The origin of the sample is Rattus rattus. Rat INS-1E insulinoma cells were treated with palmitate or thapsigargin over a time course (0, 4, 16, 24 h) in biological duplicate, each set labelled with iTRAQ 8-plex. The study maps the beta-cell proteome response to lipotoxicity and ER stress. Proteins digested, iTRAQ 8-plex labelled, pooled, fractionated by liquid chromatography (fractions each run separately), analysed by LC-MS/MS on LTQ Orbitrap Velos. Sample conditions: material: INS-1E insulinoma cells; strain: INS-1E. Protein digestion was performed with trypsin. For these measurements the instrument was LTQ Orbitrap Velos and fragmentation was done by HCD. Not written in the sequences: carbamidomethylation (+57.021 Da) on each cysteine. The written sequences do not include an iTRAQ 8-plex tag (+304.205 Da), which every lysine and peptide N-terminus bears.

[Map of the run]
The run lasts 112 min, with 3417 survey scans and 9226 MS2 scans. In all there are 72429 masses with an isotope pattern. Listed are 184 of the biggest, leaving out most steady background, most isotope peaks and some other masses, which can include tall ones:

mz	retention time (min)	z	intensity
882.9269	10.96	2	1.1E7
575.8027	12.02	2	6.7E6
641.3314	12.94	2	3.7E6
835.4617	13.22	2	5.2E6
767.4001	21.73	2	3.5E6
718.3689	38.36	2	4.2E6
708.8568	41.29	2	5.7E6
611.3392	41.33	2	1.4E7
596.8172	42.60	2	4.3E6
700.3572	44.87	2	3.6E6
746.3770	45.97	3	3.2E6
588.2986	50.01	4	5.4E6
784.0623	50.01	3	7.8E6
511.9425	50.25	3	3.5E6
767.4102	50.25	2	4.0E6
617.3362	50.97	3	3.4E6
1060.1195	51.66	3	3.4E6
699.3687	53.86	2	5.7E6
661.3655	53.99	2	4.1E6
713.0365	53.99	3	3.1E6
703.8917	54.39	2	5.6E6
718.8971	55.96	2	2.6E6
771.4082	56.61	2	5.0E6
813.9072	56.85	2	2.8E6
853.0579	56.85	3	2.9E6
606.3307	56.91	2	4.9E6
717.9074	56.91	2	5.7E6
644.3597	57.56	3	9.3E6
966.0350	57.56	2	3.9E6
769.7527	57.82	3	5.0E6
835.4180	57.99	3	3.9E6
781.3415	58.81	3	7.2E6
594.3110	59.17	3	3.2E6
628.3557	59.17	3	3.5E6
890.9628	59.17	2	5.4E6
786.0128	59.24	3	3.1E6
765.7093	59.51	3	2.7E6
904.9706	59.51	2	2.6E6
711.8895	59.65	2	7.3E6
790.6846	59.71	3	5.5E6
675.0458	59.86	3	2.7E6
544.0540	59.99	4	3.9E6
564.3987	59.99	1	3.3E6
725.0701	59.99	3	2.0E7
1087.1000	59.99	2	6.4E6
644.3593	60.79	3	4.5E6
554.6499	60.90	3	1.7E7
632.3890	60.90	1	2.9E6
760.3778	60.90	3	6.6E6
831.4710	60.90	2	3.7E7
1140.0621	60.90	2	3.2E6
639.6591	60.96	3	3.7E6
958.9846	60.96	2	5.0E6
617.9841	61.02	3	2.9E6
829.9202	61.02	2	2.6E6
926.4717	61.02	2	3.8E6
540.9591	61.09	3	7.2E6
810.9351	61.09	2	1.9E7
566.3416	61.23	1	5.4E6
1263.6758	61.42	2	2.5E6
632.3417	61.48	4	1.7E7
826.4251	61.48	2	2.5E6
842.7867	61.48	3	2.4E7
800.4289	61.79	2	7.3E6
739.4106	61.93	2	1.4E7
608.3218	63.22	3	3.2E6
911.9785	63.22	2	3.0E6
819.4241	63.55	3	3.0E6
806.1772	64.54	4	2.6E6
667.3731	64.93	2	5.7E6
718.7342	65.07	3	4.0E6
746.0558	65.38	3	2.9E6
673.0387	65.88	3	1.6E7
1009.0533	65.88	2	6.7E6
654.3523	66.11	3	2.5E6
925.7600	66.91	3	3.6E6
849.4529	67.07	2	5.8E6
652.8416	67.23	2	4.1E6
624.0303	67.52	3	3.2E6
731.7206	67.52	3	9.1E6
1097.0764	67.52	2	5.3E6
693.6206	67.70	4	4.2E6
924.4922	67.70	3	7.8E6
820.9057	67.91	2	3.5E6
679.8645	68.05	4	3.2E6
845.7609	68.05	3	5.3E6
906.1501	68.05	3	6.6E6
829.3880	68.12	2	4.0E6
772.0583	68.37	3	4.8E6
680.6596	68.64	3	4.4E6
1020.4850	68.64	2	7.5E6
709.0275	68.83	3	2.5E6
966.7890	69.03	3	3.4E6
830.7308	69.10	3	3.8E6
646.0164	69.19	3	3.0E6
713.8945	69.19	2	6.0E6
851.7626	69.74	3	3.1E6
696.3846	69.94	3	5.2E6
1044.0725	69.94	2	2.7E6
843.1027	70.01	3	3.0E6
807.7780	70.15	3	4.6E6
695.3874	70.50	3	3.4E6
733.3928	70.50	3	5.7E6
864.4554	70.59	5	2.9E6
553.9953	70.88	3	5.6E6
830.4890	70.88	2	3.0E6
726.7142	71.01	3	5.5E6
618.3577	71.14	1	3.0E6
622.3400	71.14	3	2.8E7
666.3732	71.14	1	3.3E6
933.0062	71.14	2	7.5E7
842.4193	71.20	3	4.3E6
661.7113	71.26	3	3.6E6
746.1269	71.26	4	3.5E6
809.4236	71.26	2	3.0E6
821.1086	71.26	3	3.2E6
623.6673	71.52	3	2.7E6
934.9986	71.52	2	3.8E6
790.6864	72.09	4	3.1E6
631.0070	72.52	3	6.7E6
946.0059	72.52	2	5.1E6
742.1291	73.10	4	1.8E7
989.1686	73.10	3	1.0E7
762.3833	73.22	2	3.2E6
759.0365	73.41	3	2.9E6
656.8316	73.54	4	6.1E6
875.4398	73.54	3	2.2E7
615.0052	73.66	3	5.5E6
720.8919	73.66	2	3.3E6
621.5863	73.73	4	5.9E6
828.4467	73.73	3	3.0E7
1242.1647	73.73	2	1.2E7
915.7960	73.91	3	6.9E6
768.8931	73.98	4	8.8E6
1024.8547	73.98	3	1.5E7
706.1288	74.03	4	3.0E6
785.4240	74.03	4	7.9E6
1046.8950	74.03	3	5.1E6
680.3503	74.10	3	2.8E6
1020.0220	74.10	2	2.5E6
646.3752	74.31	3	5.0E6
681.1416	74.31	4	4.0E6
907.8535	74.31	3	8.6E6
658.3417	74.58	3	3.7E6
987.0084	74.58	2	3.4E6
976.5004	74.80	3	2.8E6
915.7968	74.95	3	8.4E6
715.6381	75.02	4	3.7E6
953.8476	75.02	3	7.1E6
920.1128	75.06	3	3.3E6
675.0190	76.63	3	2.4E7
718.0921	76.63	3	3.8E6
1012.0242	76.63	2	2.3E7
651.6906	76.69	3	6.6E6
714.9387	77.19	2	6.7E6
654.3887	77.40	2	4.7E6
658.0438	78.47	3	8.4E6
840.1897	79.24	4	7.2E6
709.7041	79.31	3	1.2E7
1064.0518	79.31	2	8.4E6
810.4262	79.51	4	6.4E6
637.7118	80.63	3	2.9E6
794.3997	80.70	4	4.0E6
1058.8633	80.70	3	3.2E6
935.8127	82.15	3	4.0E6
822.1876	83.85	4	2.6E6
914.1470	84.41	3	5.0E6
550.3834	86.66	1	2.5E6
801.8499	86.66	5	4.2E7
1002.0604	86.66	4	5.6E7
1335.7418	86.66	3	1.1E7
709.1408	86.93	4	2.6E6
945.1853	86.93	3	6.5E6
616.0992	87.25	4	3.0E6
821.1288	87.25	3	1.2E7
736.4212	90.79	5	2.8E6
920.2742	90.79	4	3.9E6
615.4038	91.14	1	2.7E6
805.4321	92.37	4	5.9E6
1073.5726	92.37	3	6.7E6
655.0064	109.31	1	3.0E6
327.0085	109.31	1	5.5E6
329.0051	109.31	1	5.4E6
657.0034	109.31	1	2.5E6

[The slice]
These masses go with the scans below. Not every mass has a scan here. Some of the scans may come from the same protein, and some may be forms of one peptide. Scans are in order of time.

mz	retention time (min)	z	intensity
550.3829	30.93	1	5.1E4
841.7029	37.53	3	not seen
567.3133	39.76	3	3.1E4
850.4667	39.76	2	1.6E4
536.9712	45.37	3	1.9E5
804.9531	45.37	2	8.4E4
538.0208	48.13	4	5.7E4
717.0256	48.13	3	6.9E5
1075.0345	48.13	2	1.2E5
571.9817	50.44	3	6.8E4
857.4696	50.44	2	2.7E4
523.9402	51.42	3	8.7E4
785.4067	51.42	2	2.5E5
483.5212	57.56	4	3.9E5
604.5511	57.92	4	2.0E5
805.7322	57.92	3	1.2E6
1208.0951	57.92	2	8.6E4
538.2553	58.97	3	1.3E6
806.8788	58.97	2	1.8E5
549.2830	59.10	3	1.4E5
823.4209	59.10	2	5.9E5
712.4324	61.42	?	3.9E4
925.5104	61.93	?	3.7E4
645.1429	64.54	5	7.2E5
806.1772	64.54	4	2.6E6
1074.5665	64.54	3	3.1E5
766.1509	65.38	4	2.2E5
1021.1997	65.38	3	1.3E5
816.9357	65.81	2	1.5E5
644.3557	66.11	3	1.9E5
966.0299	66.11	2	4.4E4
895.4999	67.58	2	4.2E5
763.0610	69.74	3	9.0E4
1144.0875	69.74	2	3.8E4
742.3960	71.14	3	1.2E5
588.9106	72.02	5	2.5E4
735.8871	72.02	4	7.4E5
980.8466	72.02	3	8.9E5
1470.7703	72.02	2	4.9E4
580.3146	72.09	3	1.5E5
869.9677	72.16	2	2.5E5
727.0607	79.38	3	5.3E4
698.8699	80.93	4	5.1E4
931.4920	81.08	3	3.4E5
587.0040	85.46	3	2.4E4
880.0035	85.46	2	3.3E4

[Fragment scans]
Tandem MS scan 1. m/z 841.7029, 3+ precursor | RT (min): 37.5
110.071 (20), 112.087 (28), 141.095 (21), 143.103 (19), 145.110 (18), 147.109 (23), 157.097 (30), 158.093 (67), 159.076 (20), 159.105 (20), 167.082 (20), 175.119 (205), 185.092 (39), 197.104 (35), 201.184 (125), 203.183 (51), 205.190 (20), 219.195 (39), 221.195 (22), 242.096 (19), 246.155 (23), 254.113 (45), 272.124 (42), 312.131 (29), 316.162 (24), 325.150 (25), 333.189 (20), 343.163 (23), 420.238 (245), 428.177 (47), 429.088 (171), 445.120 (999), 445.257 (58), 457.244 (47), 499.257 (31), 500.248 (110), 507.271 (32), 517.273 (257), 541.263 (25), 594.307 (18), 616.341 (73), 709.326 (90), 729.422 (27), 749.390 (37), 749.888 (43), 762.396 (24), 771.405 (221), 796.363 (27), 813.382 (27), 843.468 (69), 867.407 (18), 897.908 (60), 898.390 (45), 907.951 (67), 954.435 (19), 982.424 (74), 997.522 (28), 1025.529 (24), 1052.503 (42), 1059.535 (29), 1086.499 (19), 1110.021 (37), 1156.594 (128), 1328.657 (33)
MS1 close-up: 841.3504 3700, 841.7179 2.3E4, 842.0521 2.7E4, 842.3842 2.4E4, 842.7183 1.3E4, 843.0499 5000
Best hit: no reliable match

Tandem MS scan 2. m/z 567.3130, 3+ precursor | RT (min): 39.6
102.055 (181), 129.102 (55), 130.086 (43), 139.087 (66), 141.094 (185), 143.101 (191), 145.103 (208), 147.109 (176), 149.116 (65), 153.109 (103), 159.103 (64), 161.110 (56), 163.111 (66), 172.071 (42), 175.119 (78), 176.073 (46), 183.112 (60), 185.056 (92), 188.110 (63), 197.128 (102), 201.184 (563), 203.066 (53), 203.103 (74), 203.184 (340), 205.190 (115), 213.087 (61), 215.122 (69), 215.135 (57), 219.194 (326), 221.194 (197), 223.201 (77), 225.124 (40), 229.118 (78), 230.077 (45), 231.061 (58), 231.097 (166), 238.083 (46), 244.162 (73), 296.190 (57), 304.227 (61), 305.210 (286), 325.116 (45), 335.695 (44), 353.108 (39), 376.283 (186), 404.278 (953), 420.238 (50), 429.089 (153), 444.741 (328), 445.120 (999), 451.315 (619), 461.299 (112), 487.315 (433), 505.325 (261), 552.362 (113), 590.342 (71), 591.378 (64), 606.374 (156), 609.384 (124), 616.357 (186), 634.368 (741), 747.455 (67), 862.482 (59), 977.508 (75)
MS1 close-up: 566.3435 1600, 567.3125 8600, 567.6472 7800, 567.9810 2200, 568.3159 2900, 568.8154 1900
Best hit: VTEIDDNGTK
P(correct): 99%
Source protein: Marker of proliferation Ki-67 (Mki67, D4A0Y6, Rattus norvegicus)
Assignments: 102.055 = immonium E, 296.190 = y3-H2O++, 305.210 = cleaved tag, 376.283 = a1+, 404.278 = b1+, 451.315 = y1+, 487.315 = b2-H2O+, 505.325 = b2+, 552.362 = y2+, 591.378 = y3-H2O+, 606.374 = a3+, 609.384 = y3+, 616.357 = b3-H2O+, 634.368 = b3+, 747.455 = b4+, 862.482 = b5+, 977.508 = b6+

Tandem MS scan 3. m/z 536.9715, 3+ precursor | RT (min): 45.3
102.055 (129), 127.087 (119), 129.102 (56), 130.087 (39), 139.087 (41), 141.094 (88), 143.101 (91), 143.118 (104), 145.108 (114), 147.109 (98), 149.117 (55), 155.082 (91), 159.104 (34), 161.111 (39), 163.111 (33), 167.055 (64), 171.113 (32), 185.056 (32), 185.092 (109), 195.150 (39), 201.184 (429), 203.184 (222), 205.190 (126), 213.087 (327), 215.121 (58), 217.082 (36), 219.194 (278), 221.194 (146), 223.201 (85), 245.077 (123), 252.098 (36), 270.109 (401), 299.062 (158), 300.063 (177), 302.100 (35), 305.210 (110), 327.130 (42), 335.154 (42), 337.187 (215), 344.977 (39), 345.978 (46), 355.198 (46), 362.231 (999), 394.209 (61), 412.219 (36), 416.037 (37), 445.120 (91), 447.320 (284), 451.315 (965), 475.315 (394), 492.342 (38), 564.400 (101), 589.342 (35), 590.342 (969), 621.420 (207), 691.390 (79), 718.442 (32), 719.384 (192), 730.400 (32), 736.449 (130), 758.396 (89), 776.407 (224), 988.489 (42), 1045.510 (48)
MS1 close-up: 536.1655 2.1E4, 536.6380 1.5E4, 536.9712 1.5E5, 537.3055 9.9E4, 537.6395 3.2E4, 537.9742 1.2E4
Best hit: GIDEGPDGLK
P(correct): 99%
Source protein: Glycerol-3-phosphate dehydrogenase [NAD(+)] (Gpd1l, D3ZAP9, Rattus norvegicus)
Assignments: 102.055 = immonium E, 127.087 = internal-GP-CO, 143.118 = internal-GL-CO, 155.082 = internal-GP, 171.113 = internal-GL, 185.092 = internal-PD-CO, 213.087 = internal-PD, 217.082 = internal-DE-CO, 245.077 = internal-DE, 270.109 = internal-GPD, 302.100 = internal-DEG, 305.210 = cleaved tag, 327.130 = internal-GPDG, 362.231 = b1+, 447.320 = a2+, 451.315 = y1+, 475.315 = b2+, 564.400 = y2+, 590.342 = b3+, 621.420 = y3+, 691.390 = a4+, 718.442 = y4-H2O+, 719.384 = b4+, 736.449 = y4+, 758.396 = b5-H2O+, 776.407 = b5+, 988.489 = b7+, 1045.510 = b8+

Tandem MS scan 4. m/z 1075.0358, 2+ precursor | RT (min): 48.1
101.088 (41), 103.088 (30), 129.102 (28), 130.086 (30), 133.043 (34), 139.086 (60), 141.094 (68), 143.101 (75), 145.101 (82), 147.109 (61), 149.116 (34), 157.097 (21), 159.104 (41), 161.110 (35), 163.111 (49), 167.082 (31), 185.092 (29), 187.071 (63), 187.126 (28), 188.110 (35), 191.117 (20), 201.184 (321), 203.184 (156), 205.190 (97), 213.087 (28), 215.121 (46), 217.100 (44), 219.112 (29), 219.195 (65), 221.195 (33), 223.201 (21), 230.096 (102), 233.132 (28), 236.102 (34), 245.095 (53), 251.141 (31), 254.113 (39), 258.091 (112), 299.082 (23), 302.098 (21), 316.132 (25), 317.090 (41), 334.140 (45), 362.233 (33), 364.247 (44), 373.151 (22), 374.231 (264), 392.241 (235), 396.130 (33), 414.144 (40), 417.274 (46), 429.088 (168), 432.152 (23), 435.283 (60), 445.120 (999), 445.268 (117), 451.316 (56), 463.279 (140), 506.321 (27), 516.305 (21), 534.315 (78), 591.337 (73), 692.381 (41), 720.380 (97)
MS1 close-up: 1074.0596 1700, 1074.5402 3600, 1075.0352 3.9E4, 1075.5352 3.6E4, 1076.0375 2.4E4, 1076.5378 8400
Best hit: SAAGEFADDPCSSVK
P(correct): 90%
Source protein: Catenin alpha-1 (Ctnna1, Q5U302, Rattus norvegicus)
Assignments: 133.043 = immonium C(cam), 364.247 = a1+, 392.241 = b1+, 435.283 = a2+, 445.268 = b2-H2O+, 451.316 = y1+, 463.279 = b2+, 506.321 = a3+, 516.305 = b3-H2O+, 534.315 = b3+, 591.337 = b4+, 692.381 = a5+, 720.380 = b5+

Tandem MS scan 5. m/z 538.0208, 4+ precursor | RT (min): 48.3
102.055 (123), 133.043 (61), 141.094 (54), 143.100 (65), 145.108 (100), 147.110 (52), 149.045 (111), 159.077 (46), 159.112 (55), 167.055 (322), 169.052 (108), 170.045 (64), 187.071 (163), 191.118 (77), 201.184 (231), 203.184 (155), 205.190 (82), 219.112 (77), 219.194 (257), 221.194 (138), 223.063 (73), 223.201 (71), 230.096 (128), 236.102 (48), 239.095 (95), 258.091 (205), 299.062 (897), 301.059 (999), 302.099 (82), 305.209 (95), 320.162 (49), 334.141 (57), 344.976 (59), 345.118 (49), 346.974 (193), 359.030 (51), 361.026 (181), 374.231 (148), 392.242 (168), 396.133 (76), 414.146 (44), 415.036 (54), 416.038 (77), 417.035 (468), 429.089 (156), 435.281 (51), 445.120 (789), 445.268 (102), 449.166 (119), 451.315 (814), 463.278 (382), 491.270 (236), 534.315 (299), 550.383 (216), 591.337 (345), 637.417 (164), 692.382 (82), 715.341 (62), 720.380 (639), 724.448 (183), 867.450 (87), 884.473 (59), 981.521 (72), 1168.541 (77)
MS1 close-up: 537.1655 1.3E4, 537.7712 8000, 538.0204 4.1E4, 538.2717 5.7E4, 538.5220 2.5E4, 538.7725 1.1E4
The same neutral mass as scan 4, at another charge and at about the same time. Recurring here: that scan's b1+, b2+, b3+, b4+, b5+ and y1+.
Best hit: SAAGEFADDPCSSVK
P(correct): 99%
Source protein: Catenin alpha-1 (Ctnna1, Q5U302, Rattus norvegicus)
Assignments: 102.055 = immonium E, 133.043 = immonium C(cam), 302.099 = internal-ADD, 305.209 = cleaved tag, 334.141 = internal-GEF, 345.118 = internal-PCS, 392.242 = b1+, 435.281 = a2+, 445.268 = b2-H2O+, 449.166 = internal-FADD, 451.315 = y1+, 463.278 = b2+, 491.270 = y6++, 534.315 = b3+, 550.383 = y2+, 591.337 = b4+, 637.417 = y3+, 692.382 = a5+, 715.341 = y10++, 720.380 = b5+, 724.448 = y4+, 867.450 = b6+, 884.473 = y5+, 981.521 = y6+, 1168.541 = b9+

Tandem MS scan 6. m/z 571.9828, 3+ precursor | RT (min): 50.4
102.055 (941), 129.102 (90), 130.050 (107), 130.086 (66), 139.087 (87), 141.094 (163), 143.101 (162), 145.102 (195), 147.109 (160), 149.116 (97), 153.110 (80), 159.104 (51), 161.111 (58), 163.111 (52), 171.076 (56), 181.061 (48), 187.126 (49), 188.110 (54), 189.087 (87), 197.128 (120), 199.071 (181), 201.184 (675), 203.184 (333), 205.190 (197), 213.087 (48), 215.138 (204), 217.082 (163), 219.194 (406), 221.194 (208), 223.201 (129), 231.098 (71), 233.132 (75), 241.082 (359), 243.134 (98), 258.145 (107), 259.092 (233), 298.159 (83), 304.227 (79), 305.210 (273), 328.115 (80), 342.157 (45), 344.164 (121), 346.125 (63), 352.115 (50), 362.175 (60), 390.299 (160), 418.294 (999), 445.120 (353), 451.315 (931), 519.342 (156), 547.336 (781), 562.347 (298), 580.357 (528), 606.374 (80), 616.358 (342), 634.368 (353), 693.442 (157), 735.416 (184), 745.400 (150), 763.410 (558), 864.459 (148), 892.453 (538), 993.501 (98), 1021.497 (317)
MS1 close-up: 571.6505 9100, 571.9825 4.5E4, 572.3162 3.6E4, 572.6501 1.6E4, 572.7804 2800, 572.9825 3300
Best hit: LESEEELEK
P(correct): 99%
Source protein: Metaxin-1 (Mtx1, A0A0G2JU49, Rattus norvegicus)
Assignments: 102.055 = immonium E, 189.087 = internal-ES-CO, 199.071 = internal-ES-H2O, 215.138 = internal-EL-CO, 217.082 = internal-ES, 231.098 = internal-EE-CO, 241.082 = internal-EE-H2O, 243.134 = internal-EL, 259.092 = internal-EE, 305.210 = cleaved tag, 328.115 = internal-ESE-H2O, 346.125 = internal-ESE, 390.299 = a1+, 418.294 = b1+, 451.315 = y1+, 519.342 = a2+, 547.336 = b2+, 562.347 = y2-H2O+, 580.357 = y2+, 606.374 = a3+, 616.358 = b3-H2O+, 634.368 = b3+, 693.442 = y3+, 735.416 = a4+, 745.400 = b4-H2O+, 763.410 = b4+, 864.459 = a5+, 892.453 = b5+, 993.501 = a6+, 1021.497 = b6+

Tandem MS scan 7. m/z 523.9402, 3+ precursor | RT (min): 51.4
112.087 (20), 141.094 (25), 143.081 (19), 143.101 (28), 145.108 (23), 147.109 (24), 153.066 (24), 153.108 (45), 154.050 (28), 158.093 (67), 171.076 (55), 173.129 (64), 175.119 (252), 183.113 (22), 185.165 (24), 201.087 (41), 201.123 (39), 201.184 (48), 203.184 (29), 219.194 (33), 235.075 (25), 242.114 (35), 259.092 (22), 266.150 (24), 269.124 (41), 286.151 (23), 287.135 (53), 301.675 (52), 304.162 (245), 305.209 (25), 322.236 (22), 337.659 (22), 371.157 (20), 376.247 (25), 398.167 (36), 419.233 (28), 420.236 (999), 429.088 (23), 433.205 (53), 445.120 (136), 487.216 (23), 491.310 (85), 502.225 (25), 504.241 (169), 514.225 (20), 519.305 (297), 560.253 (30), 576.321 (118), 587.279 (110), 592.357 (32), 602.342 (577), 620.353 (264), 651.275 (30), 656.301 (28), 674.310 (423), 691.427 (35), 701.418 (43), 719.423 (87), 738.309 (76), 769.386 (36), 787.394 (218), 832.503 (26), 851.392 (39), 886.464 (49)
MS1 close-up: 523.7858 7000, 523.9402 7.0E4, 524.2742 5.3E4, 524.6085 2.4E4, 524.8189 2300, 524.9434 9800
Best hit: DVTVLSM(+15.99)AEER
P(correct): 99%
Source protein: Zinc finger protein 638 (Zfp638, A0ABK0LYF2, Rattus norvegicus)
Assignments: 112.087 = immonium R-NH3, 158.093 = y1-NH3+, 173.129 = internal-VT-CO, 175.119 = y1+, 183.113 = internal-VT-H2O, 201.087 = internal-AE, 201.123 = internal-VT, 235.075 = internal-SM(+15.99), 259.092 = internal-EE, 286.151 = y2-H2O+, 287.135 = y2-NH3+, 304.162 = y2+, 305.209 = cleaved tag, 420.236 = b1+, 433.205 = y3+, 487.216 = y4-NH3+, 491.310 = a2+, 504.241 = y4+, 519.305 = b2+, 587.279 = y5-CH4SO+, 592.357 = a3+, 602.342 = b3-H2O+, 620.353 = b3+, 651.275 = y5+, 674.310 = y6-CH4SO+, 691.427 = a4+, 701.418 = b4-H2O+, 719.423 = b4+, 738.309 = y6+, 787.394 = y7-CH4SO+, 832.503 = b5+, 851.392 = y7+, 886.464 = y8-CH4SO+

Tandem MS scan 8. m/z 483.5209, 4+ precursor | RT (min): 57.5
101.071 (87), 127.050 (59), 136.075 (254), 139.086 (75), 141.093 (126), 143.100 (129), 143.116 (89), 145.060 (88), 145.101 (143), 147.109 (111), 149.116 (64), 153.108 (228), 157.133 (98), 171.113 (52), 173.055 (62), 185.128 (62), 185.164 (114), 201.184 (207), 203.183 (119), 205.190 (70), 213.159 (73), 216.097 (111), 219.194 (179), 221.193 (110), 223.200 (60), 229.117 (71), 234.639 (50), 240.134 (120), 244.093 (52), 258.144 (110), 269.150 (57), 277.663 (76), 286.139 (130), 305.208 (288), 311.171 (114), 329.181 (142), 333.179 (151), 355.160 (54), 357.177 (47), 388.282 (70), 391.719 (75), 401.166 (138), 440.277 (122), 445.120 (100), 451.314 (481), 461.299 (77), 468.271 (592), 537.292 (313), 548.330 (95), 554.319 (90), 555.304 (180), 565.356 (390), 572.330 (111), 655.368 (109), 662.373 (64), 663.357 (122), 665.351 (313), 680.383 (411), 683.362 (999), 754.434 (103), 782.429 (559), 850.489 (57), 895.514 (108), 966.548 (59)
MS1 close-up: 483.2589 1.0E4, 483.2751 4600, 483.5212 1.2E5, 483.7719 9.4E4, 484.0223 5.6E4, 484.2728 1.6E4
Best hit: unknown

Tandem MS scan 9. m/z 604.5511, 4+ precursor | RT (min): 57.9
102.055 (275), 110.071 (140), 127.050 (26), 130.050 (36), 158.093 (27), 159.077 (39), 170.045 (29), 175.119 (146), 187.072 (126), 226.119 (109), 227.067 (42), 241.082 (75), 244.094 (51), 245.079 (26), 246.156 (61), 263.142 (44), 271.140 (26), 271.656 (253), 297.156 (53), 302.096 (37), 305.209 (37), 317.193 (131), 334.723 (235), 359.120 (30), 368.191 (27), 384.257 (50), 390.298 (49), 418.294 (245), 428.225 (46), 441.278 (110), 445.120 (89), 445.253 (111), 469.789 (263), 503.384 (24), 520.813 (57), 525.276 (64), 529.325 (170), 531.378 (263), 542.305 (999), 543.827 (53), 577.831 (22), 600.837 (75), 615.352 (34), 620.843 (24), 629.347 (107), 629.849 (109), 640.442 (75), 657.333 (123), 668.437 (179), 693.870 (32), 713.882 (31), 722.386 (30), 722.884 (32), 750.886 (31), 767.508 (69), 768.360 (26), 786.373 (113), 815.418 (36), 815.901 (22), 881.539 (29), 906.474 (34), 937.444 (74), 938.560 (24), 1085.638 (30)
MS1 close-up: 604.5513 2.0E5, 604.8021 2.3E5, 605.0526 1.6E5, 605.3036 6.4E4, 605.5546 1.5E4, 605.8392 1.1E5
Best hit: ILHVNGFN(+0.98)GEGGEEDPQAAR
P(correct): 99%
Source protein: Guanine nucleotide-binding protein G(s) subunit alpha isoforms XLas (Gnas, Q63803, Rattus norvegicus)
Assignments: 102.055 = immonium E, 110.071 = immonium H, 158.093 = y1-NH3+, 159.077 = internal-GE-CO, 175.119 = y1+, 187.072 = internal-GE, 226.119 = internal-PQ, 227.067 = internal-ED-H2O, 244.094 = internal-GEG, 245.079 = internal-ED, 246.156 = y2+, 263.142 = y5-NH3++, 271.140 = internal-VNG, 271.656 = y5++, 297.156 = internal-PQA, 302.096 = internal-N(+0.98)GE, 305.209 = cleaved tag, 317.193 = y3+, 334.723 = b3++, 359.120 = internal-N(+0.98)GEG, 368.191 = internal-PQAA, 384.257 = b4++, 390.298 = a1+, 418.294 = b1+, 428.225 = y4-NH3+, 441.278 = b5++, 445.253 = y4+, 469.789 = b6++, 503.384 = a2+, 525.276 = y5-NH3+, 531.378 = b2+, 542.305 = y5+, 600.837 = b8++, 620.843 = b9-NH3++, 629.347 = b9++, 629.849 = b9++ isotope, 640.442 = a3+, 657.333 = y6+, 668.437 = b3+, 693.870 = b10++, 722.386 = b11++, 722.884 = b11++ isotope, 750.886 = b12++, 767.508 = b4+, 768.360 = y7-H2O+, 786.373 = y7+, 815.418 = b13++, 881.539 = b5+, 937.444 = b15++, 938.560 = b6+, 1085.638 = b7+

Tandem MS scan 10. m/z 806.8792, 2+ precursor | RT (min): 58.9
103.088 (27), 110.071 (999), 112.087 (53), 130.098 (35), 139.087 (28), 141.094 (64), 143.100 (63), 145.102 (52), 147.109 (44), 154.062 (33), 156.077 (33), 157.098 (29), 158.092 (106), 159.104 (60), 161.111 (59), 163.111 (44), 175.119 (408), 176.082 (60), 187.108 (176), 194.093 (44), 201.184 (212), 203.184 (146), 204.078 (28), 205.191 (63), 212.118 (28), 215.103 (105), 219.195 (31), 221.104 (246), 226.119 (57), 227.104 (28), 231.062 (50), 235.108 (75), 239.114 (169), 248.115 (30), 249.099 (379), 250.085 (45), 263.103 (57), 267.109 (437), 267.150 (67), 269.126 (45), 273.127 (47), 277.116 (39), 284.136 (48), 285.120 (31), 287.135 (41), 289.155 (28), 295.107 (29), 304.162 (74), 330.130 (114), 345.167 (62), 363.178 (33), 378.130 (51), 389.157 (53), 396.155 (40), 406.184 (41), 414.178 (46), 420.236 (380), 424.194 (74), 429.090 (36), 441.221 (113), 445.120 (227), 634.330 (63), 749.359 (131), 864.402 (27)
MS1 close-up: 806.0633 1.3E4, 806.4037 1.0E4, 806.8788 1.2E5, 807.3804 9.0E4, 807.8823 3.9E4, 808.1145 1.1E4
Best hit: DVDDFFEHER
P(correct): 99%
Source protein: Sorting nexin (Snx6, F7FPM8, Rattus norvegicus)
Assignments: 110.071 = immonium H, 112.087 = immonium R-NH3, 158.092 = y1-NH3+, 175.119 = y1+, 287.135 = y2-NH3+, 304.162 = y2+, 330.130 = internal-VDD, 378.130 = internal-DDF, 396.155 = internal-EHE, 414.178 = internal-FEH, 420.236 = b1+, 424.194 = y3-NH3+, 441.221 = y3+, 634.330 = b3+, 749.359 = b4+, 864.402 = y6+

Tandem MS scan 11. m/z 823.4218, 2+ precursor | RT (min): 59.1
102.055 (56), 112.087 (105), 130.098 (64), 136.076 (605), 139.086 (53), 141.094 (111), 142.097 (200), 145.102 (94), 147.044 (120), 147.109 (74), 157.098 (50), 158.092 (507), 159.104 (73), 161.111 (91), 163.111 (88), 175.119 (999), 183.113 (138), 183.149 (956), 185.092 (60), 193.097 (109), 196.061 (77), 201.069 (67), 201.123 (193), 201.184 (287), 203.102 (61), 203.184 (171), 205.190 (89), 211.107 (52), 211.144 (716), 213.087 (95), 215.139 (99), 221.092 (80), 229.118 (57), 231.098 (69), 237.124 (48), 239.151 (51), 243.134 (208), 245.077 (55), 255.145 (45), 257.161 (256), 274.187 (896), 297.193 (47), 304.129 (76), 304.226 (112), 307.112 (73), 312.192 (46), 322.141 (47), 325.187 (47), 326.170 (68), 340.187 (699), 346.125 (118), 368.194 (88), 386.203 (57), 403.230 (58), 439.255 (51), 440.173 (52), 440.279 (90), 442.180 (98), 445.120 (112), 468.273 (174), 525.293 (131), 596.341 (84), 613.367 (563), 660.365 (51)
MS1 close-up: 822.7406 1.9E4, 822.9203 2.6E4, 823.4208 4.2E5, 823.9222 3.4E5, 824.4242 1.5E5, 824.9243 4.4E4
Best hit: YGYTEDPLEVR
P(correct): 99%
Source protein: Zinc finger protein 638 (Zfp638, A0ABK0LYF2, Rattus norvegicus)
Assignments: 102.055 = immonium E, 112.087 = immonium R-NH3, 136.076 = immonium Y, 158.092 = y1-NH3+, 175.119 = y1+, 183.149 = internal-PL-CO, 185.092 = internal-DP-CO, 193.097 = internal-GY-CO, 201.123 = internal-EV-CO, 203.102 = internal-TE-CO, 211.107 = internal-EV-H2O, 211.144 = internal-PL, 213.087 = internal-DP, 215.139 = internal-LE-CO, 221.092 = internal-GY, 229.118 = internal-EV, 231.098 = internal-TE, 243.134 = internal-LE, 245.077 = internal-ED, 257.161 = y2-NH3+, 274.187 = y2+, 304.129 = internal-GYT-H2O, 322.141 = internal-GYT, 326.170 = internal-DPL, 340.187 = internal-PLE, 346.125 = internal-TED, 386.203 = y3-NH3+, 403.230 = y3+, 439.255 = internal-PLEV, 440.279 = a1+, 468.273 = b1+, 525.293 = b2+, 596.341 = y5-NH3+, 613.367 = y5+, 660.365 = a3+

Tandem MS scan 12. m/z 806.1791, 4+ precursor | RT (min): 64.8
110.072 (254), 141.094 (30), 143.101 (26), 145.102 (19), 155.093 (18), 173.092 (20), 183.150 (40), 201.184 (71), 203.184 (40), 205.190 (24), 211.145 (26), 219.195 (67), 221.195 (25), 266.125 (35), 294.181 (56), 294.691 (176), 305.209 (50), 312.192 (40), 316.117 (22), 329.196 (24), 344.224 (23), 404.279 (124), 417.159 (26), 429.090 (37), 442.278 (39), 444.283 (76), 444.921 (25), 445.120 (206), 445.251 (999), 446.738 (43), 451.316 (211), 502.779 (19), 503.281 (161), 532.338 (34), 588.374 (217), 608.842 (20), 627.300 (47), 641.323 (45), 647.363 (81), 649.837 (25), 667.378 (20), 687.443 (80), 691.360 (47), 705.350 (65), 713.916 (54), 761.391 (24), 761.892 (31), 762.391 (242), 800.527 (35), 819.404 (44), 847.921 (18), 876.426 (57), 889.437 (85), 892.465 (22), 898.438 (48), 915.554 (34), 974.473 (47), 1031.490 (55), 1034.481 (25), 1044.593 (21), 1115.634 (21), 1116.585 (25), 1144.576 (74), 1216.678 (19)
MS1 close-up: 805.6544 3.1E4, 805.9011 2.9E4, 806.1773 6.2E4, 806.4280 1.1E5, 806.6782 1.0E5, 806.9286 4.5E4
Best hit: VQDDPDGLHQLDGTPLTAEDIVHK
P(correct): 99%
Source protein: Secretogranin-3 (Scg3, P47868, Rattus norvegicus)
Assignments: 110.072 = immonium H, 173.092 = internal-TA, 183.150 = internal-PL-CO, 211.145 = internal-PL, 266.125 = internal-HQ, 294.181 = internal-TPL-H2O, 294.691 = y2++, 305.209 = cleaved tag, 312.192 = internal-TPL, 316.117 = internal-AED, 344.224 = y3++, 404.279 = b1+, 417.159 = internal-TAED, 451.316 = y1+, 532.338 = b2+, 588.374 = y2+, 608.842 = y8++, 627.300 = internal-PLTAED, 641.323 = b9++, 647.363 = b3+, 687.443 = y3+, 705.350 = b10++, 713.916 = y10++, 761.892 = b11++, 762.391 = b4+, 800.527 = y4+, 819.404 = b12++, 847.921 = b13++, 889.437 = b14-H2O++, 898.438 = b14++, 915.554 = y5+, 974.473 = b6+, 1031.490 = b7+, 1044.593 = y6+, 1115.634 = y7+, 1116.585 = a8+, 1144.576 = b8+, 1216.678 = y8+

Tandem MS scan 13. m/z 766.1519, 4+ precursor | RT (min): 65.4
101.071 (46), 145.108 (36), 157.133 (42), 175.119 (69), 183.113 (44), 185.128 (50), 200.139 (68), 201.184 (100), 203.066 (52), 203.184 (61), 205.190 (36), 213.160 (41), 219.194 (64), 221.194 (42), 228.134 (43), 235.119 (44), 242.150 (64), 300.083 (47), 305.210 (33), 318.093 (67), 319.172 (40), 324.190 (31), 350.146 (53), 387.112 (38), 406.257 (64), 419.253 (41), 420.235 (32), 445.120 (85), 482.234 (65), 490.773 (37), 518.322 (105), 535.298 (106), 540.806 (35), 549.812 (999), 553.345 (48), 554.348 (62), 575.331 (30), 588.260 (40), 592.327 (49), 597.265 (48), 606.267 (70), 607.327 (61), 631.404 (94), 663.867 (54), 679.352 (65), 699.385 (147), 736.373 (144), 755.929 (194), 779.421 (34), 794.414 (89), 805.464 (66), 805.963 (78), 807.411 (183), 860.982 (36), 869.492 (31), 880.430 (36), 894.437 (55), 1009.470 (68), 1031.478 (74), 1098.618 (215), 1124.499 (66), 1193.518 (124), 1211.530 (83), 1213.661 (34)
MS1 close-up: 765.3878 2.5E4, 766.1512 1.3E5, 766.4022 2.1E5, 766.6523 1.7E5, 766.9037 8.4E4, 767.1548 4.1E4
Best hit: TEGSGASDDSLQVLALDPSKYGSR
P(correct): 99%
Source protein: ADNP homeobox 2 (Adnp2, A0ABK0LN30, Rattus norvegicus)
Assignments: 101.071 = immonium Q, 157.133 = internal-LA-CO, 175.119 = y1+, 185.128 = internal-LA, 200.139 = internal-QV-CO, 203.066 = internal-SD, 213.160 = internal-VL, 228.134 = internal-QV, 242.150 = internal-LQ, 300.083 = internal-SDD-H2O, 305.210 = cleaved tag, 318.093 = internal-SDD, 319.172 = y3+, 406.257 = b1+, 482.234 = y4+, 535.298 = b2+, 540.806 = y7-H2O++, 549.812 = y7++, 592.327 = b3+, 607.327 = y8++, 663.867 = y9++, 679.352 = b4+, 699.385 = y10++, 736.373 = b5+, 755.929 = y11++, 779.421 = a6+, 805.464 = y12++, 805.963 = y12++ isotope, 807.411 = b6+, 860.982 = y13-NH3++, 869.492 = y13++, 894.437 = b7+, 1009.470 = b8+, 1098.618 = y7+, 1124.499 = b9+, 1193.518 = b10-H2O+, 1211.530 = b10+

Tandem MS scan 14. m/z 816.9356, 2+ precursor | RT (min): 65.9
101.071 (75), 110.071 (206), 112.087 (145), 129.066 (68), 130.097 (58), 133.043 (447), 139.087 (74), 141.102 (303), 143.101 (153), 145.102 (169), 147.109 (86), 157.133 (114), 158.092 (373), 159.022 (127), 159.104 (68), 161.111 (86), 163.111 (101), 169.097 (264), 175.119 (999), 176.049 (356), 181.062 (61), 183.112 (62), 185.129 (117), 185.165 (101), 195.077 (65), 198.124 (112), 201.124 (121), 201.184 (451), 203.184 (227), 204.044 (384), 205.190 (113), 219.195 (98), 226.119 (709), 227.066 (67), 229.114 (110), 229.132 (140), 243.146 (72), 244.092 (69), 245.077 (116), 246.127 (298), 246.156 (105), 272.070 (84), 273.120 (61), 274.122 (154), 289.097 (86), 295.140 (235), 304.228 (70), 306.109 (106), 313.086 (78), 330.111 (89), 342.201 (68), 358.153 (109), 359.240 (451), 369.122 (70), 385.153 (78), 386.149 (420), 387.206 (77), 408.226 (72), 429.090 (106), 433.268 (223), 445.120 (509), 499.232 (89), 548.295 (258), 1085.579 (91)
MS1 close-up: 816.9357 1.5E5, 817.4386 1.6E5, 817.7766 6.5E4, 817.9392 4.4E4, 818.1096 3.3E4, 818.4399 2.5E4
Best hit: QDPQCLLDLAR
P(correct): 99%
Source protein: non-specific serine/threonine protein kinase (Tp53rka, A6JXF6, Rattus norvegicus)
Assignments: 101.071 = immonium Q, 112.087 = immonium R-NH3, 133.043 = immonium C(cam), 158.092 = y1-NH3+, 175.119 = y1+, 229.132 = y2-NH3+, 246.156 = y2+, 342.201 = internal-LLD, 359.240 = y3+, 386.149 = internal-PQC, 387.206 = internal-CLL, 433.268 = b1+, 499.232 = internal-PQCL, 548.295 = b2+, 1085.579 = y9+

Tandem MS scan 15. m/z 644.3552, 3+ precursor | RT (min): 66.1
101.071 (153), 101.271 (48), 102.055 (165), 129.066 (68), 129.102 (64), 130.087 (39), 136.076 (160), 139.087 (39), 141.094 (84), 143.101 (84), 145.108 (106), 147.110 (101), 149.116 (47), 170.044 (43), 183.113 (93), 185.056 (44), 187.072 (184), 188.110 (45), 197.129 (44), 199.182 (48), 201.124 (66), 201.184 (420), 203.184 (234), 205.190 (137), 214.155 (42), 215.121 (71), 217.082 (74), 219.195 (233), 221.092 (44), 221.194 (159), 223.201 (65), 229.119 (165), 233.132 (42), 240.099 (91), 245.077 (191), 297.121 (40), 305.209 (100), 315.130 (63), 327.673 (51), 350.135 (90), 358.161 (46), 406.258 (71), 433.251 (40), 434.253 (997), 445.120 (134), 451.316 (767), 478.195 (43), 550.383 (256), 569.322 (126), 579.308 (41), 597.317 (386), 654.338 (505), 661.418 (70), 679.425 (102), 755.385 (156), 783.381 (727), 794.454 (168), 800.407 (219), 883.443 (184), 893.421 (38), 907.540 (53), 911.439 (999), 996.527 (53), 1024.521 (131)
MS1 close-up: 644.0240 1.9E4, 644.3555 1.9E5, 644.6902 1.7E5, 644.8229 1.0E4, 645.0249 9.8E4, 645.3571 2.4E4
Best hit: EYGEQILDEVK
P(correct): 99%
Source protein: NIMA-related kinase 3 (Nek3, D3ZTD6, Rattus norvegicus)
Assignments: 101.071 = immonium Q, 102.055 = immonium E, 136.076 = immonium Y, 187.072 = internal-GE, 201.124 = internal-LD-CO, 217.082 = internal-DE-CO, 221.092 = internal-YG, 229.119 = internal-LD, 245.077 = internal-DE, 297.121 = internal-GEQ-H2O, 305.209 = cleaved tag, 315.130 = internal-GEQ, 350.135 = internal-YGE, 358.161 = internal-LDE, 406.258 = a1+, 434.253 = b1+, 451.316 = y1+, 478.195 = internal-YGEQ, 550.383 = y2+, 569.322 = a2+, 579.308 = b2-H2O+, 597.317 = b2+, 654.338 = b3+, 661.418 = y3-H2O+, 679.425 = y3+, 755.385 = a4+, 783.381 = b4+, 794.454 = y4+, 883.443 = a5+, 893.421 = b5-H2O+, 907.540 = y5+, 911.439 = b5+, 996.527 = a6+, 1024.521 = b6+

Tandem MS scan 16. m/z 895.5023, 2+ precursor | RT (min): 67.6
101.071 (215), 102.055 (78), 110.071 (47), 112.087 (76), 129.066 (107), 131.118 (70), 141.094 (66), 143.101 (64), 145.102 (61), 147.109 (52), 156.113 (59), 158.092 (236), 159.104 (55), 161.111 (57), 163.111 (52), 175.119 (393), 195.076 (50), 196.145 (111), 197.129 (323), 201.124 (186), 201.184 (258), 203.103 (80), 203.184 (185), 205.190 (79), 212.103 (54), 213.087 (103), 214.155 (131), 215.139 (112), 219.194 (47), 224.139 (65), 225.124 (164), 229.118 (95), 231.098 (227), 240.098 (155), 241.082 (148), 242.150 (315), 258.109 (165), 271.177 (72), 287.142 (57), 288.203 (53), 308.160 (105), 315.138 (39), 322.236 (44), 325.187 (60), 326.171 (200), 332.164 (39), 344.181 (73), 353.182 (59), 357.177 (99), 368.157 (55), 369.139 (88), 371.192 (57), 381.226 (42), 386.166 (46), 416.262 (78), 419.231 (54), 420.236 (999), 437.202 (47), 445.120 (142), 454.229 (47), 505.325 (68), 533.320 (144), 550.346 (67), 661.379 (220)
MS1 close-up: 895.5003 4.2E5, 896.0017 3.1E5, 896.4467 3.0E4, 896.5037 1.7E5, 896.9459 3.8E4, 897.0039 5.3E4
Best hit: DLQITEIQEQLR
P(correct): 99%
Source protein: BRCA1-associated protein (Brap, A6J1D1, Rattus norvegicus)
Assignments: 101.071 = immonium Q, 102.055 = immonium E, 112.087 = immonium R-NH3, 158.092 = y1-NH3+, 175.119 = y1+, 271.177 = y2-NH3+, 288.203 = y2+, 326.171 = internal-ITE-H2O, 344.181 = internal-ITE, 353.182 = internal-EIQ-H2O, 368.157 = internal-QEQ-H2O, 371.192 = internal-EIQ, 386.166 = internal-QEQ, 416.262 = y3+, 420.236 = b1+, 505.325 = a2+, 533.320 = b2+, 661.379 = b3+

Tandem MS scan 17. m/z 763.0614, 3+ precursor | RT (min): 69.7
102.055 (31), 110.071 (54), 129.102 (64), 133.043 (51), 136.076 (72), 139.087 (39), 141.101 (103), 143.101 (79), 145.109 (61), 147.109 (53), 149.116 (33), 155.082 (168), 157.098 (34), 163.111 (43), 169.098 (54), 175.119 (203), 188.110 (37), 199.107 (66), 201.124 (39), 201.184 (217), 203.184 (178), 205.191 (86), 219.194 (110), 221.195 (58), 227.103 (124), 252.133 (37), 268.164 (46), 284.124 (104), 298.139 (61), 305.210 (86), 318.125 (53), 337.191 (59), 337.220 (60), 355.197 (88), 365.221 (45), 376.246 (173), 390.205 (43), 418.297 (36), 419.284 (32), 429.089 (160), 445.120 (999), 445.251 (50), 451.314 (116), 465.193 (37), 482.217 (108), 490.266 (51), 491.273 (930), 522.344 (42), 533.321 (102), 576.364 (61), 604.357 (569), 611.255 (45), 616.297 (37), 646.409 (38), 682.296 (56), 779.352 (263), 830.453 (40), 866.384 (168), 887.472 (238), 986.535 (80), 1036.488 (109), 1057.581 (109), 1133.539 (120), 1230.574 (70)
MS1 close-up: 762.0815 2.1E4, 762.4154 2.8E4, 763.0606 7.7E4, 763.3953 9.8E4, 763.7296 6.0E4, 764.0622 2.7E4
Best hit: ADLPEGVAPPGLSPAEFCR
P(correct): 99%
Source protein: Mitochondrial Rho GTPase 2 (Rhot2, Q7TSA0, Rattus norvegicus)
Assignments: 102.055 = immonium E, 129.102 = internal-GV-CO, 133.043 = immonium C(cam), 141.101 = internal-AP-CO, 155.082 = internal-PG, 157.098 = internal-GV, 169.098 = internal-AP, 175.119 = y1+, 199.107 = internal-PE-CO, 201.124 = internal-LS, 227.103 = internal-PE, 252.133 = internal-PPG, 268.164 = internal-VAP, 284.124 = internal-PEG, 298.139 = internal-PAE, 305.210 = cleaved tag, 318.125 = y2-NH3+, 355.197 = internal-PGLS, 365.221 = internal-VAPP, 376.246 = b1+, 465.193 = y3-NH3+, 482.217 = y3+, 491.273 = b2+, 576.364 = a3+, 604.357 = b3+, 611.255 = y4+, 682.296 = y5+, 779.352 = y6+, 830.453 = b5+, 866.384 = y7+, 887.472 = b6+, 986.535 = b7+, 1036.488 = y9+, 1057.581 = b8+, 1133.539 = y10+, 1230.574 = y11+

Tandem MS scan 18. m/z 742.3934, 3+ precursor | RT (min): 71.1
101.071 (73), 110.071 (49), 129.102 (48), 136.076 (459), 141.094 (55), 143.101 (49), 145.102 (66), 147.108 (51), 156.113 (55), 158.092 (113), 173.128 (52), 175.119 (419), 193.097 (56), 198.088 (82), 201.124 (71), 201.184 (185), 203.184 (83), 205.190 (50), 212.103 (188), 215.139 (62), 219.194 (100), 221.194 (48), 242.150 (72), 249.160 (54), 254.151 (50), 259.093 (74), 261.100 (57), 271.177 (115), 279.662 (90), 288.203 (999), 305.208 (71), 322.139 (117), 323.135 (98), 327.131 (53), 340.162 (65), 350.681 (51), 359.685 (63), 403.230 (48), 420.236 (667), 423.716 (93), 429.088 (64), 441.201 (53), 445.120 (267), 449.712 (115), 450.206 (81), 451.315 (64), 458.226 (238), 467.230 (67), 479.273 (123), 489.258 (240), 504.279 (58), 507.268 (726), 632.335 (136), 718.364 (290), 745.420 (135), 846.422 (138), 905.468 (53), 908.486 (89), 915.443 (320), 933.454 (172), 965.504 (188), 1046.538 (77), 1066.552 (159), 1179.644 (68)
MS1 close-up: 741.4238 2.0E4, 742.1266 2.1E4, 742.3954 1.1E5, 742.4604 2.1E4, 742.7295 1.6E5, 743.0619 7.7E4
Best hit: DSPNQSLLTGYIQTDLR
P(correct): 99%
Source protein: StAR-related lipid transfer protein 4 (Stard4, D3Z9I9, Rattus norvegicus)
Assignments: 101.071 = immonium Q, 136.076 = immonium Y, 158.092 = y1-NH3+, 173.128 = internal-SL-CO, 175.119 = y1+, 201.124 = internal-SL, 212.103 = internal-PN, 215.139 = internal-LT, 242.150 = internal-IQ, 271.177 = y2-NH3+, 288.203 = y2+, 305.208 = cleaved tag, 322.139 = internal-TGY, 340.162 = internal-PNQ, 403.230 = y3+, 420.236 = b1+, 458.226 = internal-IQTD, 479.273 = a2+, 489.258 = b2-H2O+, 504.279 = y4+, 507.268 = b2+, 632.335 = y5+, 718.364 = b4+, 745.420 = y6+, 846.422 = b5+, 905.468 = a6+, 908.486 = y7+, 915.443 = b6-H2O+, 933.454 = b6+, 965.504 = y8+, 1046.538 = b7+, 1066.552 = y9+, 1179.644 = y10+

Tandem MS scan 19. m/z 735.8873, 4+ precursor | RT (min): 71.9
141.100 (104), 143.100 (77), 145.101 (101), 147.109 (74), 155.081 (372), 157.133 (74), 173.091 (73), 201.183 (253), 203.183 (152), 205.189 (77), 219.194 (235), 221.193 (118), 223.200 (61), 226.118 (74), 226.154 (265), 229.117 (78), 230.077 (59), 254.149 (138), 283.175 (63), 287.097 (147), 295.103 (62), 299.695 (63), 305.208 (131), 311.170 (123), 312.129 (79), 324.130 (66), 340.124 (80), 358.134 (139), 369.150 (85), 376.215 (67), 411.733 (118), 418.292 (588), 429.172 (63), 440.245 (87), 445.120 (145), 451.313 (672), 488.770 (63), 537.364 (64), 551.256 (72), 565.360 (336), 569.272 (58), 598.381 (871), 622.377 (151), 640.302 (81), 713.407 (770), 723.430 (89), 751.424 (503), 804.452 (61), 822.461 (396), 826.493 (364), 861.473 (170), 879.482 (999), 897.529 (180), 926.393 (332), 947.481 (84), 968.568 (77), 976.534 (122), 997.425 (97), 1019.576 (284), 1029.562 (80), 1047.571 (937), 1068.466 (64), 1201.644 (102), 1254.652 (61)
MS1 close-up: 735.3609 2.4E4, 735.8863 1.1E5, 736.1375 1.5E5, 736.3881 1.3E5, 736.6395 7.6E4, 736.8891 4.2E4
Best hit: LFGEAGPAPGVGGGGSAGGGDAALDFK
P(correct): 99%
Source protein: K Homology domain-containing protein (Ankhd1, A0ABK0LAD1, Rattus norvegicus)
Assignments: 155.081 = internal-GP, 226.118 = internal-AGP, 229.117 = internal-LD, 230.077 = internal-GGD, 254.149 = internal-PGV, 287.097 = internal-GGGD, 299.695 = y2++, 305.208 = cleaved tag, 311.170 = internal-PGVG, 418.292 = b1+, 451.313 = y1+, 537.364 = a2+, 565.360 = b2+, 598.381 = y2+, 622.377 = b3+, 713.407 = y3+, 723.430 = a4+, 751.424 = b4+, 804.452 = b5-H2O+, 822.461 = b5+, 826.493 = y4+, 861.473 = b6-H2O+, 879.482 = b6+, 897.529 = y5+, 947.481 = y19++, 968.568 = y6+, 976.534 = b7+, 1019.576 = a8+, 1029.562 = b8-H2O+, 1047.571 = b8+, 1201.644 = b10+, 1254.652 = y10+

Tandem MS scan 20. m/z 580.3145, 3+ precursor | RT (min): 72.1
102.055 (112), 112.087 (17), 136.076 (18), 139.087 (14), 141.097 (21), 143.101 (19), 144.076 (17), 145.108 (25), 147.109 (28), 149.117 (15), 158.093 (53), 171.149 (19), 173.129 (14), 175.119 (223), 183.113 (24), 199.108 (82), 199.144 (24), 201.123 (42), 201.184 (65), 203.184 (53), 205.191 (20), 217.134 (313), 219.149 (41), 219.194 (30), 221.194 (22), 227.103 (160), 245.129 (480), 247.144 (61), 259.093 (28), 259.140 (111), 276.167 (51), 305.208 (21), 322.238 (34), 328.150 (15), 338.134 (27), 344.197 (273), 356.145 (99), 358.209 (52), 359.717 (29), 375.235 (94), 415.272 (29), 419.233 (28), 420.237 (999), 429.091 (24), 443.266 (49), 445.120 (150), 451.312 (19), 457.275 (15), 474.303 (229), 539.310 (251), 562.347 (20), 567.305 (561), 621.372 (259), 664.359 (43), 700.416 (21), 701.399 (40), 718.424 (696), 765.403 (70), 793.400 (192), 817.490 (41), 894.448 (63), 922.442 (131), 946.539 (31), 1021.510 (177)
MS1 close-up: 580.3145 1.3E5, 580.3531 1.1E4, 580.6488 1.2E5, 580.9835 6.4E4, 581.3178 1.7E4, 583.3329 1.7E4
Best hit: DFPEEVPFVVTR
P(correct): 99%
Source protein: Gem-interacting protein (Gmip, D3ZA46, Rattus norvegicus)
Assignments: 102.055 = immonium E, 112.087 = immonium R-NH3, 158.093 = y1-NH3+, 171.149 = internal-VV-CO, 173.129 = internal-VT-CO, 175.119 = y1+, 183.113 = internal-VT-H2O, 199.108 = internal-PE-CO, 199.144 = internal-VV, 201.123 = internal-VT, 217.134 = internal-FP-CO, 219.149 = internal-FV-CO, 227.103 = internal-PE, 245.129 = internal-FP, 247.144 = internal-FV, 259.093 = internal-EE, 259.140 = y2-NH3+, 276.167 = y2+, 305.208 = cleaved tag, 338.134 = internal-PEE-H2O, 344.197 = internal-VPF, 356.145 = internal-PEE, 358.209 = y3-NH3+, 359.717 = y6++, 375.235 = y3+, 420.237 = b1+, 443.266 = internal-VPFV, 457.275 = y4-NH3+, 474.303 = y4+, 539.310 = a2+, 567.305 = b2+, 621.372 = y5+, 664.359 = b3+, 700.416 = y6-H2O+, 701.399 = y6-NH3+, 718.424 = y6+, 765.403 = a4+, 793.400 = b4+, 817.490 = y7+, 894.448 = a5+, 922.442 = b5+, 946.539 = y8+, 1021.510 = b6+

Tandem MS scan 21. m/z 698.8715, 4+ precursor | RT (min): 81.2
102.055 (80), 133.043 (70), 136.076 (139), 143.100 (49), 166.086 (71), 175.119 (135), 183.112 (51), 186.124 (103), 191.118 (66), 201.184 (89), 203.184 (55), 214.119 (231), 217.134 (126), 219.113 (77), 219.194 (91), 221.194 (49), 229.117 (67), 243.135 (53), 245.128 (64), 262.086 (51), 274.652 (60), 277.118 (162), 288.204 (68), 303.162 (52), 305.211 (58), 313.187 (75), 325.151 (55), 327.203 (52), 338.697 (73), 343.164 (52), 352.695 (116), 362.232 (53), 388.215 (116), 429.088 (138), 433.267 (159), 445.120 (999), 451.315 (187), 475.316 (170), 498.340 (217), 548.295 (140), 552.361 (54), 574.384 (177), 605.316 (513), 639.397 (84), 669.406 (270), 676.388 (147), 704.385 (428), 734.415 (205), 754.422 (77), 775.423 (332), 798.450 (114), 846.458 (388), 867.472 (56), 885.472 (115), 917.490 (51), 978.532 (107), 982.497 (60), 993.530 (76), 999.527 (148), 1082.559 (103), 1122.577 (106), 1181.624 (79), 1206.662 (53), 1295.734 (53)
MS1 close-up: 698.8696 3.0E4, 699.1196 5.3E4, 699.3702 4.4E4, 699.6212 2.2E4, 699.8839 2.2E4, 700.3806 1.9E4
Best hit: QDGVAAFEVNVIVM(+15.99)NSEGNPILR
P(correct): 99%
Source protein: Wnt inhibitory factor 1 (Wif1, Q6IN38, Rattus norvegicus)
Assignments: 102.055 = immonium E, 175.119 = y1+, 288.204 = y2+, 305.211 = cleaved tag, 313.187 = internal-VNV, 325.151 = internal-EVN-H2O, 327.203 = internal-NVI, 343.164 = internal-EVN, 433.267 = b1+, 498.340 = y4+, 548.295 = b2+, 605.316 = b3+, 669.406 = y6+, 676.388 = a4+, 704.385 = b4+, 775.423 = b5+, 798.450 = y7+, 846.458 = b6+, 867.472 = y8-H2O+, 885.472 = y8+, 982.497 = y9-NH3+, 993.530 = b7+, 999.527 = y9+, 1082.559 = y10-CH4SO+, 1122.577 = b8+, 1181.624 = y11-CH4SO+

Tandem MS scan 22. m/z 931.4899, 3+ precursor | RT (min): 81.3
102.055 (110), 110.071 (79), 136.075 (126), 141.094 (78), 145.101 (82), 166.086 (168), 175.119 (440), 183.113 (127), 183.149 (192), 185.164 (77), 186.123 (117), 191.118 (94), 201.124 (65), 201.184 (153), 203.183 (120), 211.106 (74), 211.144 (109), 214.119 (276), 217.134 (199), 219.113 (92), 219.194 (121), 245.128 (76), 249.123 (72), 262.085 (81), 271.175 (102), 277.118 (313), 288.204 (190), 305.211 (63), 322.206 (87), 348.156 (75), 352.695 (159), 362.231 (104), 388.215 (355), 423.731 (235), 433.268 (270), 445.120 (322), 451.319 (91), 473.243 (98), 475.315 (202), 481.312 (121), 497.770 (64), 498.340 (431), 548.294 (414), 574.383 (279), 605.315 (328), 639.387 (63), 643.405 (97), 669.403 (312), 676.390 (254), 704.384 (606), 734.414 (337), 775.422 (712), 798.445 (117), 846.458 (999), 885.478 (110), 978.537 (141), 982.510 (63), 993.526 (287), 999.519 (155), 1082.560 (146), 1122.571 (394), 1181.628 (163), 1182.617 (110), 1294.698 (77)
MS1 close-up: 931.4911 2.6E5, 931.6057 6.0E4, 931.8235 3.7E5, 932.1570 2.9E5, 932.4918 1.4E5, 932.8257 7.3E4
Same neutral mass as scan 21, in a different charge state and at about the same time. Recurring here: scan 21's b8+, y1+, y2+, y4+, y6+, y7+, y8+ and y9+.
Best hit: QDGVAAFEVNVIVM(+15.99)NSEGNPILR
P(correct): 99%
Source protein: Wnt inhibitory factor 1 (Wif1, Q6IN38, Rattus norvegicus)
Assignments: 102.055 = immonium E, 175.119 = y1+, 183.149 = internal-PI-CO, 186.123 = internal-VN-CO, 191.118 = internal-AF-CO, 211.144 = internal-PI, 214.119 = internal-VN, 219.113 = internal-AF, 249.123 = internal-FE-CO, 262.085 = internal-M(+15.99)N, 271.175 = y2-NH3+, 277.118 = internal-FE, 288.204 = y2+, 305.211 = cleaved tag, 348.156 = internal-AFE, 433.268 = b1+, 481.312 = y4-NH3+, 498.340 = y4+, 548.294 = b2+, 605.315 = b3+, 669.403 = y6+, 676.390 = a4+, 704.384 = b4+, 775.422 = b5+, 798.445 = y7+, 846.458 = b6+, 885.478 = y8+, 993.526 = b7+, 999.519 = y9+, 1082.560 = y10-CH4SO+, 1122.571 = b8+, 1181.628 = y11-CH4SO+, 1182.617 = y11-CH4SO+ isotope, 1294.698 = y12-CH4SO+

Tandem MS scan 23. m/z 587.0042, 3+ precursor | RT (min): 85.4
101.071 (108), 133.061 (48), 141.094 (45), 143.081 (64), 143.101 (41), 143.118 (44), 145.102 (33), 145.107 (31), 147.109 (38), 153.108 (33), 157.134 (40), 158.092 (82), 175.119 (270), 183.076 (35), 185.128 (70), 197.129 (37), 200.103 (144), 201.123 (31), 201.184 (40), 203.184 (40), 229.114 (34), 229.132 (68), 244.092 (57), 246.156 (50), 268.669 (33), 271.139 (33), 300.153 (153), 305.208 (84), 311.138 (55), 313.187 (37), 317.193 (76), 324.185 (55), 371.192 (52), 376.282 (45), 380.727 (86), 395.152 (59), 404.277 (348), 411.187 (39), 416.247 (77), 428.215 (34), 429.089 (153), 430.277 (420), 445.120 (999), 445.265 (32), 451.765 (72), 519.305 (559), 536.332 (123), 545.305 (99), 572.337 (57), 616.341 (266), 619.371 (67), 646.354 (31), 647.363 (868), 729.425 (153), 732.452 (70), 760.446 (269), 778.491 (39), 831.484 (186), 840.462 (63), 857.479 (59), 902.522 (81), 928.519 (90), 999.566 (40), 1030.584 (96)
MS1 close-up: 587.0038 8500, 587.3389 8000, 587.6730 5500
Best hit: VDQLAAQLADLAAR
P(correct): 99%
Source protein: Vinculin (Vcl, P85972, Rattus norvegicus)
Assignments: 101.071 = immonium Q, 143.081 = internal-AA, 157.134 = internal-LA-CO, 158.092 = y1-NH3+, 175.119 = y1+, 185.128 = internal-LA, 200.103 = internal-AQ, 201.123 = internal-DL-CO, 229.114 = internal-DL, 229.132 = y2-NH3+, 244.092 = internal-DQ, 246.156 = y2+, 271.139 = internal-AAQ, 300.153 = internal-LAD, 305.208 = cleaved tag, 313.187 = internal-QLA, 317.193 = y3+, 371.192 = internal-ADLA, 376.282 = a1+, 404.277 = b1+, 428.215 = internal-DQLA, 430.277 = y4+, 519.305 = b2+, 545.305 = y5+, 616.341 = y6+, 619.371 = a3+, 647.363 = b3+, 729.425 = y7+, 732.452 = a4+, 760.446 = b4+, 831.484 = b5+, 840.462 = y8-NH3+, 857.479 = y8+, 902.522 = b6+, 928.519 = y9+, 999.566 = y10+, 1030.584 = b7+

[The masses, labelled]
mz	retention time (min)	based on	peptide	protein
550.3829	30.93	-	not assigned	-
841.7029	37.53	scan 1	not assigned	-
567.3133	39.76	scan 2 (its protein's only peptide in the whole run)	VTEIDDNGTK	Mki67 (rests on one peptide)
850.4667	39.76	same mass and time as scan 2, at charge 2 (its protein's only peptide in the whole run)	VTEIDDNGTK	Mki67 (rests on one peptide)
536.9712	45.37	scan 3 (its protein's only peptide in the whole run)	GIDEGPDGLK	Gpd1l (rests on one peptide)
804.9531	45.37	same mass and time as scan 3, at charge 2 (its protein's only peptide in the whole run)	GIDEGPDGLK	Gpd1l (rests on one peptide)
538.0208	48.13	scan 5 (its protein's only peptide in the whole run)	SAAGEFADDPCSSVK	Ctnna1 (rests on one peptide)
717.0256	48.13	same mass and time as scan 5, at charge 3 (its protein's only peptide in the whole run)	SAAGEFADDPCSSVK	Ctnna1 (rests on one peptide)
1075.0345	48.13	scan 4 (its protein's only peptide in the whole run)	SAAGEFADDPCSSVK	Ctnna1 (rests on one peptide)
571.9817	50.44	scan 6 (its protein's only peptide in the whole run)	LESEEELEK	Mtx1 (rests on one peptide)
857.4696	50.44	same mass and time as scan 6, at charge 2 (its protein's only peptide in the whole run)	LESEEELEK	Mtx1 (rests on one peptide)
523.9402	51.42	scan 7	DVTVLSM(+15.99)AEER	Zfp638
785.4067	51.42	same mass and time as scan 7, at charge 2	DVTVLSM(+15.99)AEER	Zfp638
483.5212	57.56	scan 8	not assigned	-
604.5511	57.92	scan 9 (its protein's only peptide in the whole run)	ILHVNGFN(+0.98)GEGGEEDPQAAR	Gnas (rests on one peptide)
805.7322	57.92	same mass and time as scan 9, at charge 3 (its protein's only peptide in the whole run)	ILHVNGFN(+0.98)GEGGEEDPQAAR	Gnas (rests on one peptide)
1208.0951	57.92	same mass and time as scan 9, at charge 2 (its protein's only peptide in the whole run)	ILHVNGFN(+0.98)GEGGEEDPQAAR	Gnas (rests on one peptide)
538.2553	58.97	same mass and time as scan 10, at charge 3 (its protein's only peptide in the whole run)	DVDDFFEHER	Snx6 (rests on one peptide)
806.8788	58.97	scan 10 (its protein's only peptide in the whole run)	DVDDFFEHER	Snx6 (rests on one peptide)
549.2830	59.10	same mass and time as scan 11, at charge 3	YGYTEDPLEVR	Zfp638
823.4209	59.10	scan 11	YGYTEDPLEVR	Zfp638
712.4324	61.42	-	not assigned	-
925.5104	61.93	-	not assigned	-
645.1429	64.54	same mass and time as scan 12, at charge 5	VQDDPDGLHQLDGTPLTAEDIVHK	Scg3
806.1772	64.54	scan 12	VQDDPDGLHQLDGTPLTAEDIVHK	Scg3
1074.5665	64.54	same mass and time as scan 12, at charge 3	VQDDPDGLHQLDGTPLTAEDIVHK	Scg3
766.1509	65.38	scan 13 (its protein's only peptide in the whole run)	TEGSGASDDSLQVLALDPSKYGSR	Adnp2 (rests on one peptide)
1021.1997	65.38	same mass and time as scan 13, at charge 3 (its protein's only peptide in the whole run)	TEGSGASDDSLQVLALDPSKYGSR	Adnp2 (rests on one peptide)
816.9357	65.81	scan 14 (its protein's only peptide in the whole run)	QDPQCLLDLAR	Tp53rka (rests on one peptide)
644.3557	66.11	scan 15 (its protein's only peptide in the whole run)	EYGEQILDEVK	Nek3 (rests on one peptide)
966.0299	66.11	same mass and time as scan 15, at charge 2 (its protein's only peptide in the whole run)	EYGEQILDEVK	Nek3 (rests on one peptide)
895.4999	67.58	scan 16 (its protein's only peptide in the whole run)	DLQITEIQEQLR	Brap (rests on one peptide)
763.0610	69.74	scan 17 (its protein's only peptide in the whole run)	ADLPEGVAPPGLSPAEFCR	Rhot2 (rests on one peptide)
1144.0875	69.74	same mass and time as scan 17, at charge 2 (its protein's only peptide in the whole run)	ADLPEGVAPPGLSPAEFCR	Rhot2 (rests on one peptide)
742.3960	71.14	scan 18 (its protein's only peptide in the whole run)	DSPNQSLLTGYIQTDLR	Stard4 (rests on one peptide)
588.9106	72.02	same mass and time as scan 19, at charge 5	LFGEAGPAPGVGGGGSAGGGDAALDFK	Ankhd1
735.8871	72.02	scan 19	LFGEAGPAPGVGGGGSAGGGDAALDFK	Ankhd1
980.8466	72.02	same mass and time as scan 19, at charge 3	LFGEAGPAPGVGGGGSAGGGDAALDFK	Ankhd1
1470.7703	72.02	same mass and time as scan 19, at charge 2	LFGEAGPAPGVGGGGSAGGGDAALDFK	Ankhd1
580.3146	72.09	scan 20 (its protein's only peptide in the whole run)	DFPEEVPFVVTR	Gmip (rests on one peptide)
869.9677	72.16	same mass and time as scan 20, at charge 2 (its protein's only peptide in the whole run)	DFPEEVPFVVTR	Gmip (rests on one peptide)
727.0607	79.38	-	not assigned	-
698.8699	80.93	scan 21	QDGVAAFEVNVIVM(+15.99)NSEGNPILR	Wif1
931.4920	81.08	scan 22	QDGVAAFEVNVIVM(+15.99)NSEGNPILR	Wif1
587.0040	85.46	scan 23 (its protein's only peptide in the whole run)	VDQLAAQLADLAAR	Vcl (rests on one peptide)
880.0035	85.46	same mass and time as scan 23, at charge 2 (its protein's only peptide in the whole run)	VDQLAAQLADLAAR	Vcl (rests on one peptide)

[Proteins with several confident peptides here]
- Scans 7 and 11: 2 peptides of Zinc finger protein 638 (Zfp638, A0ABK0LYF2, Rattus norvegicus). These scans cover residues 313-323 and 1747-1757 of its 2017 residues.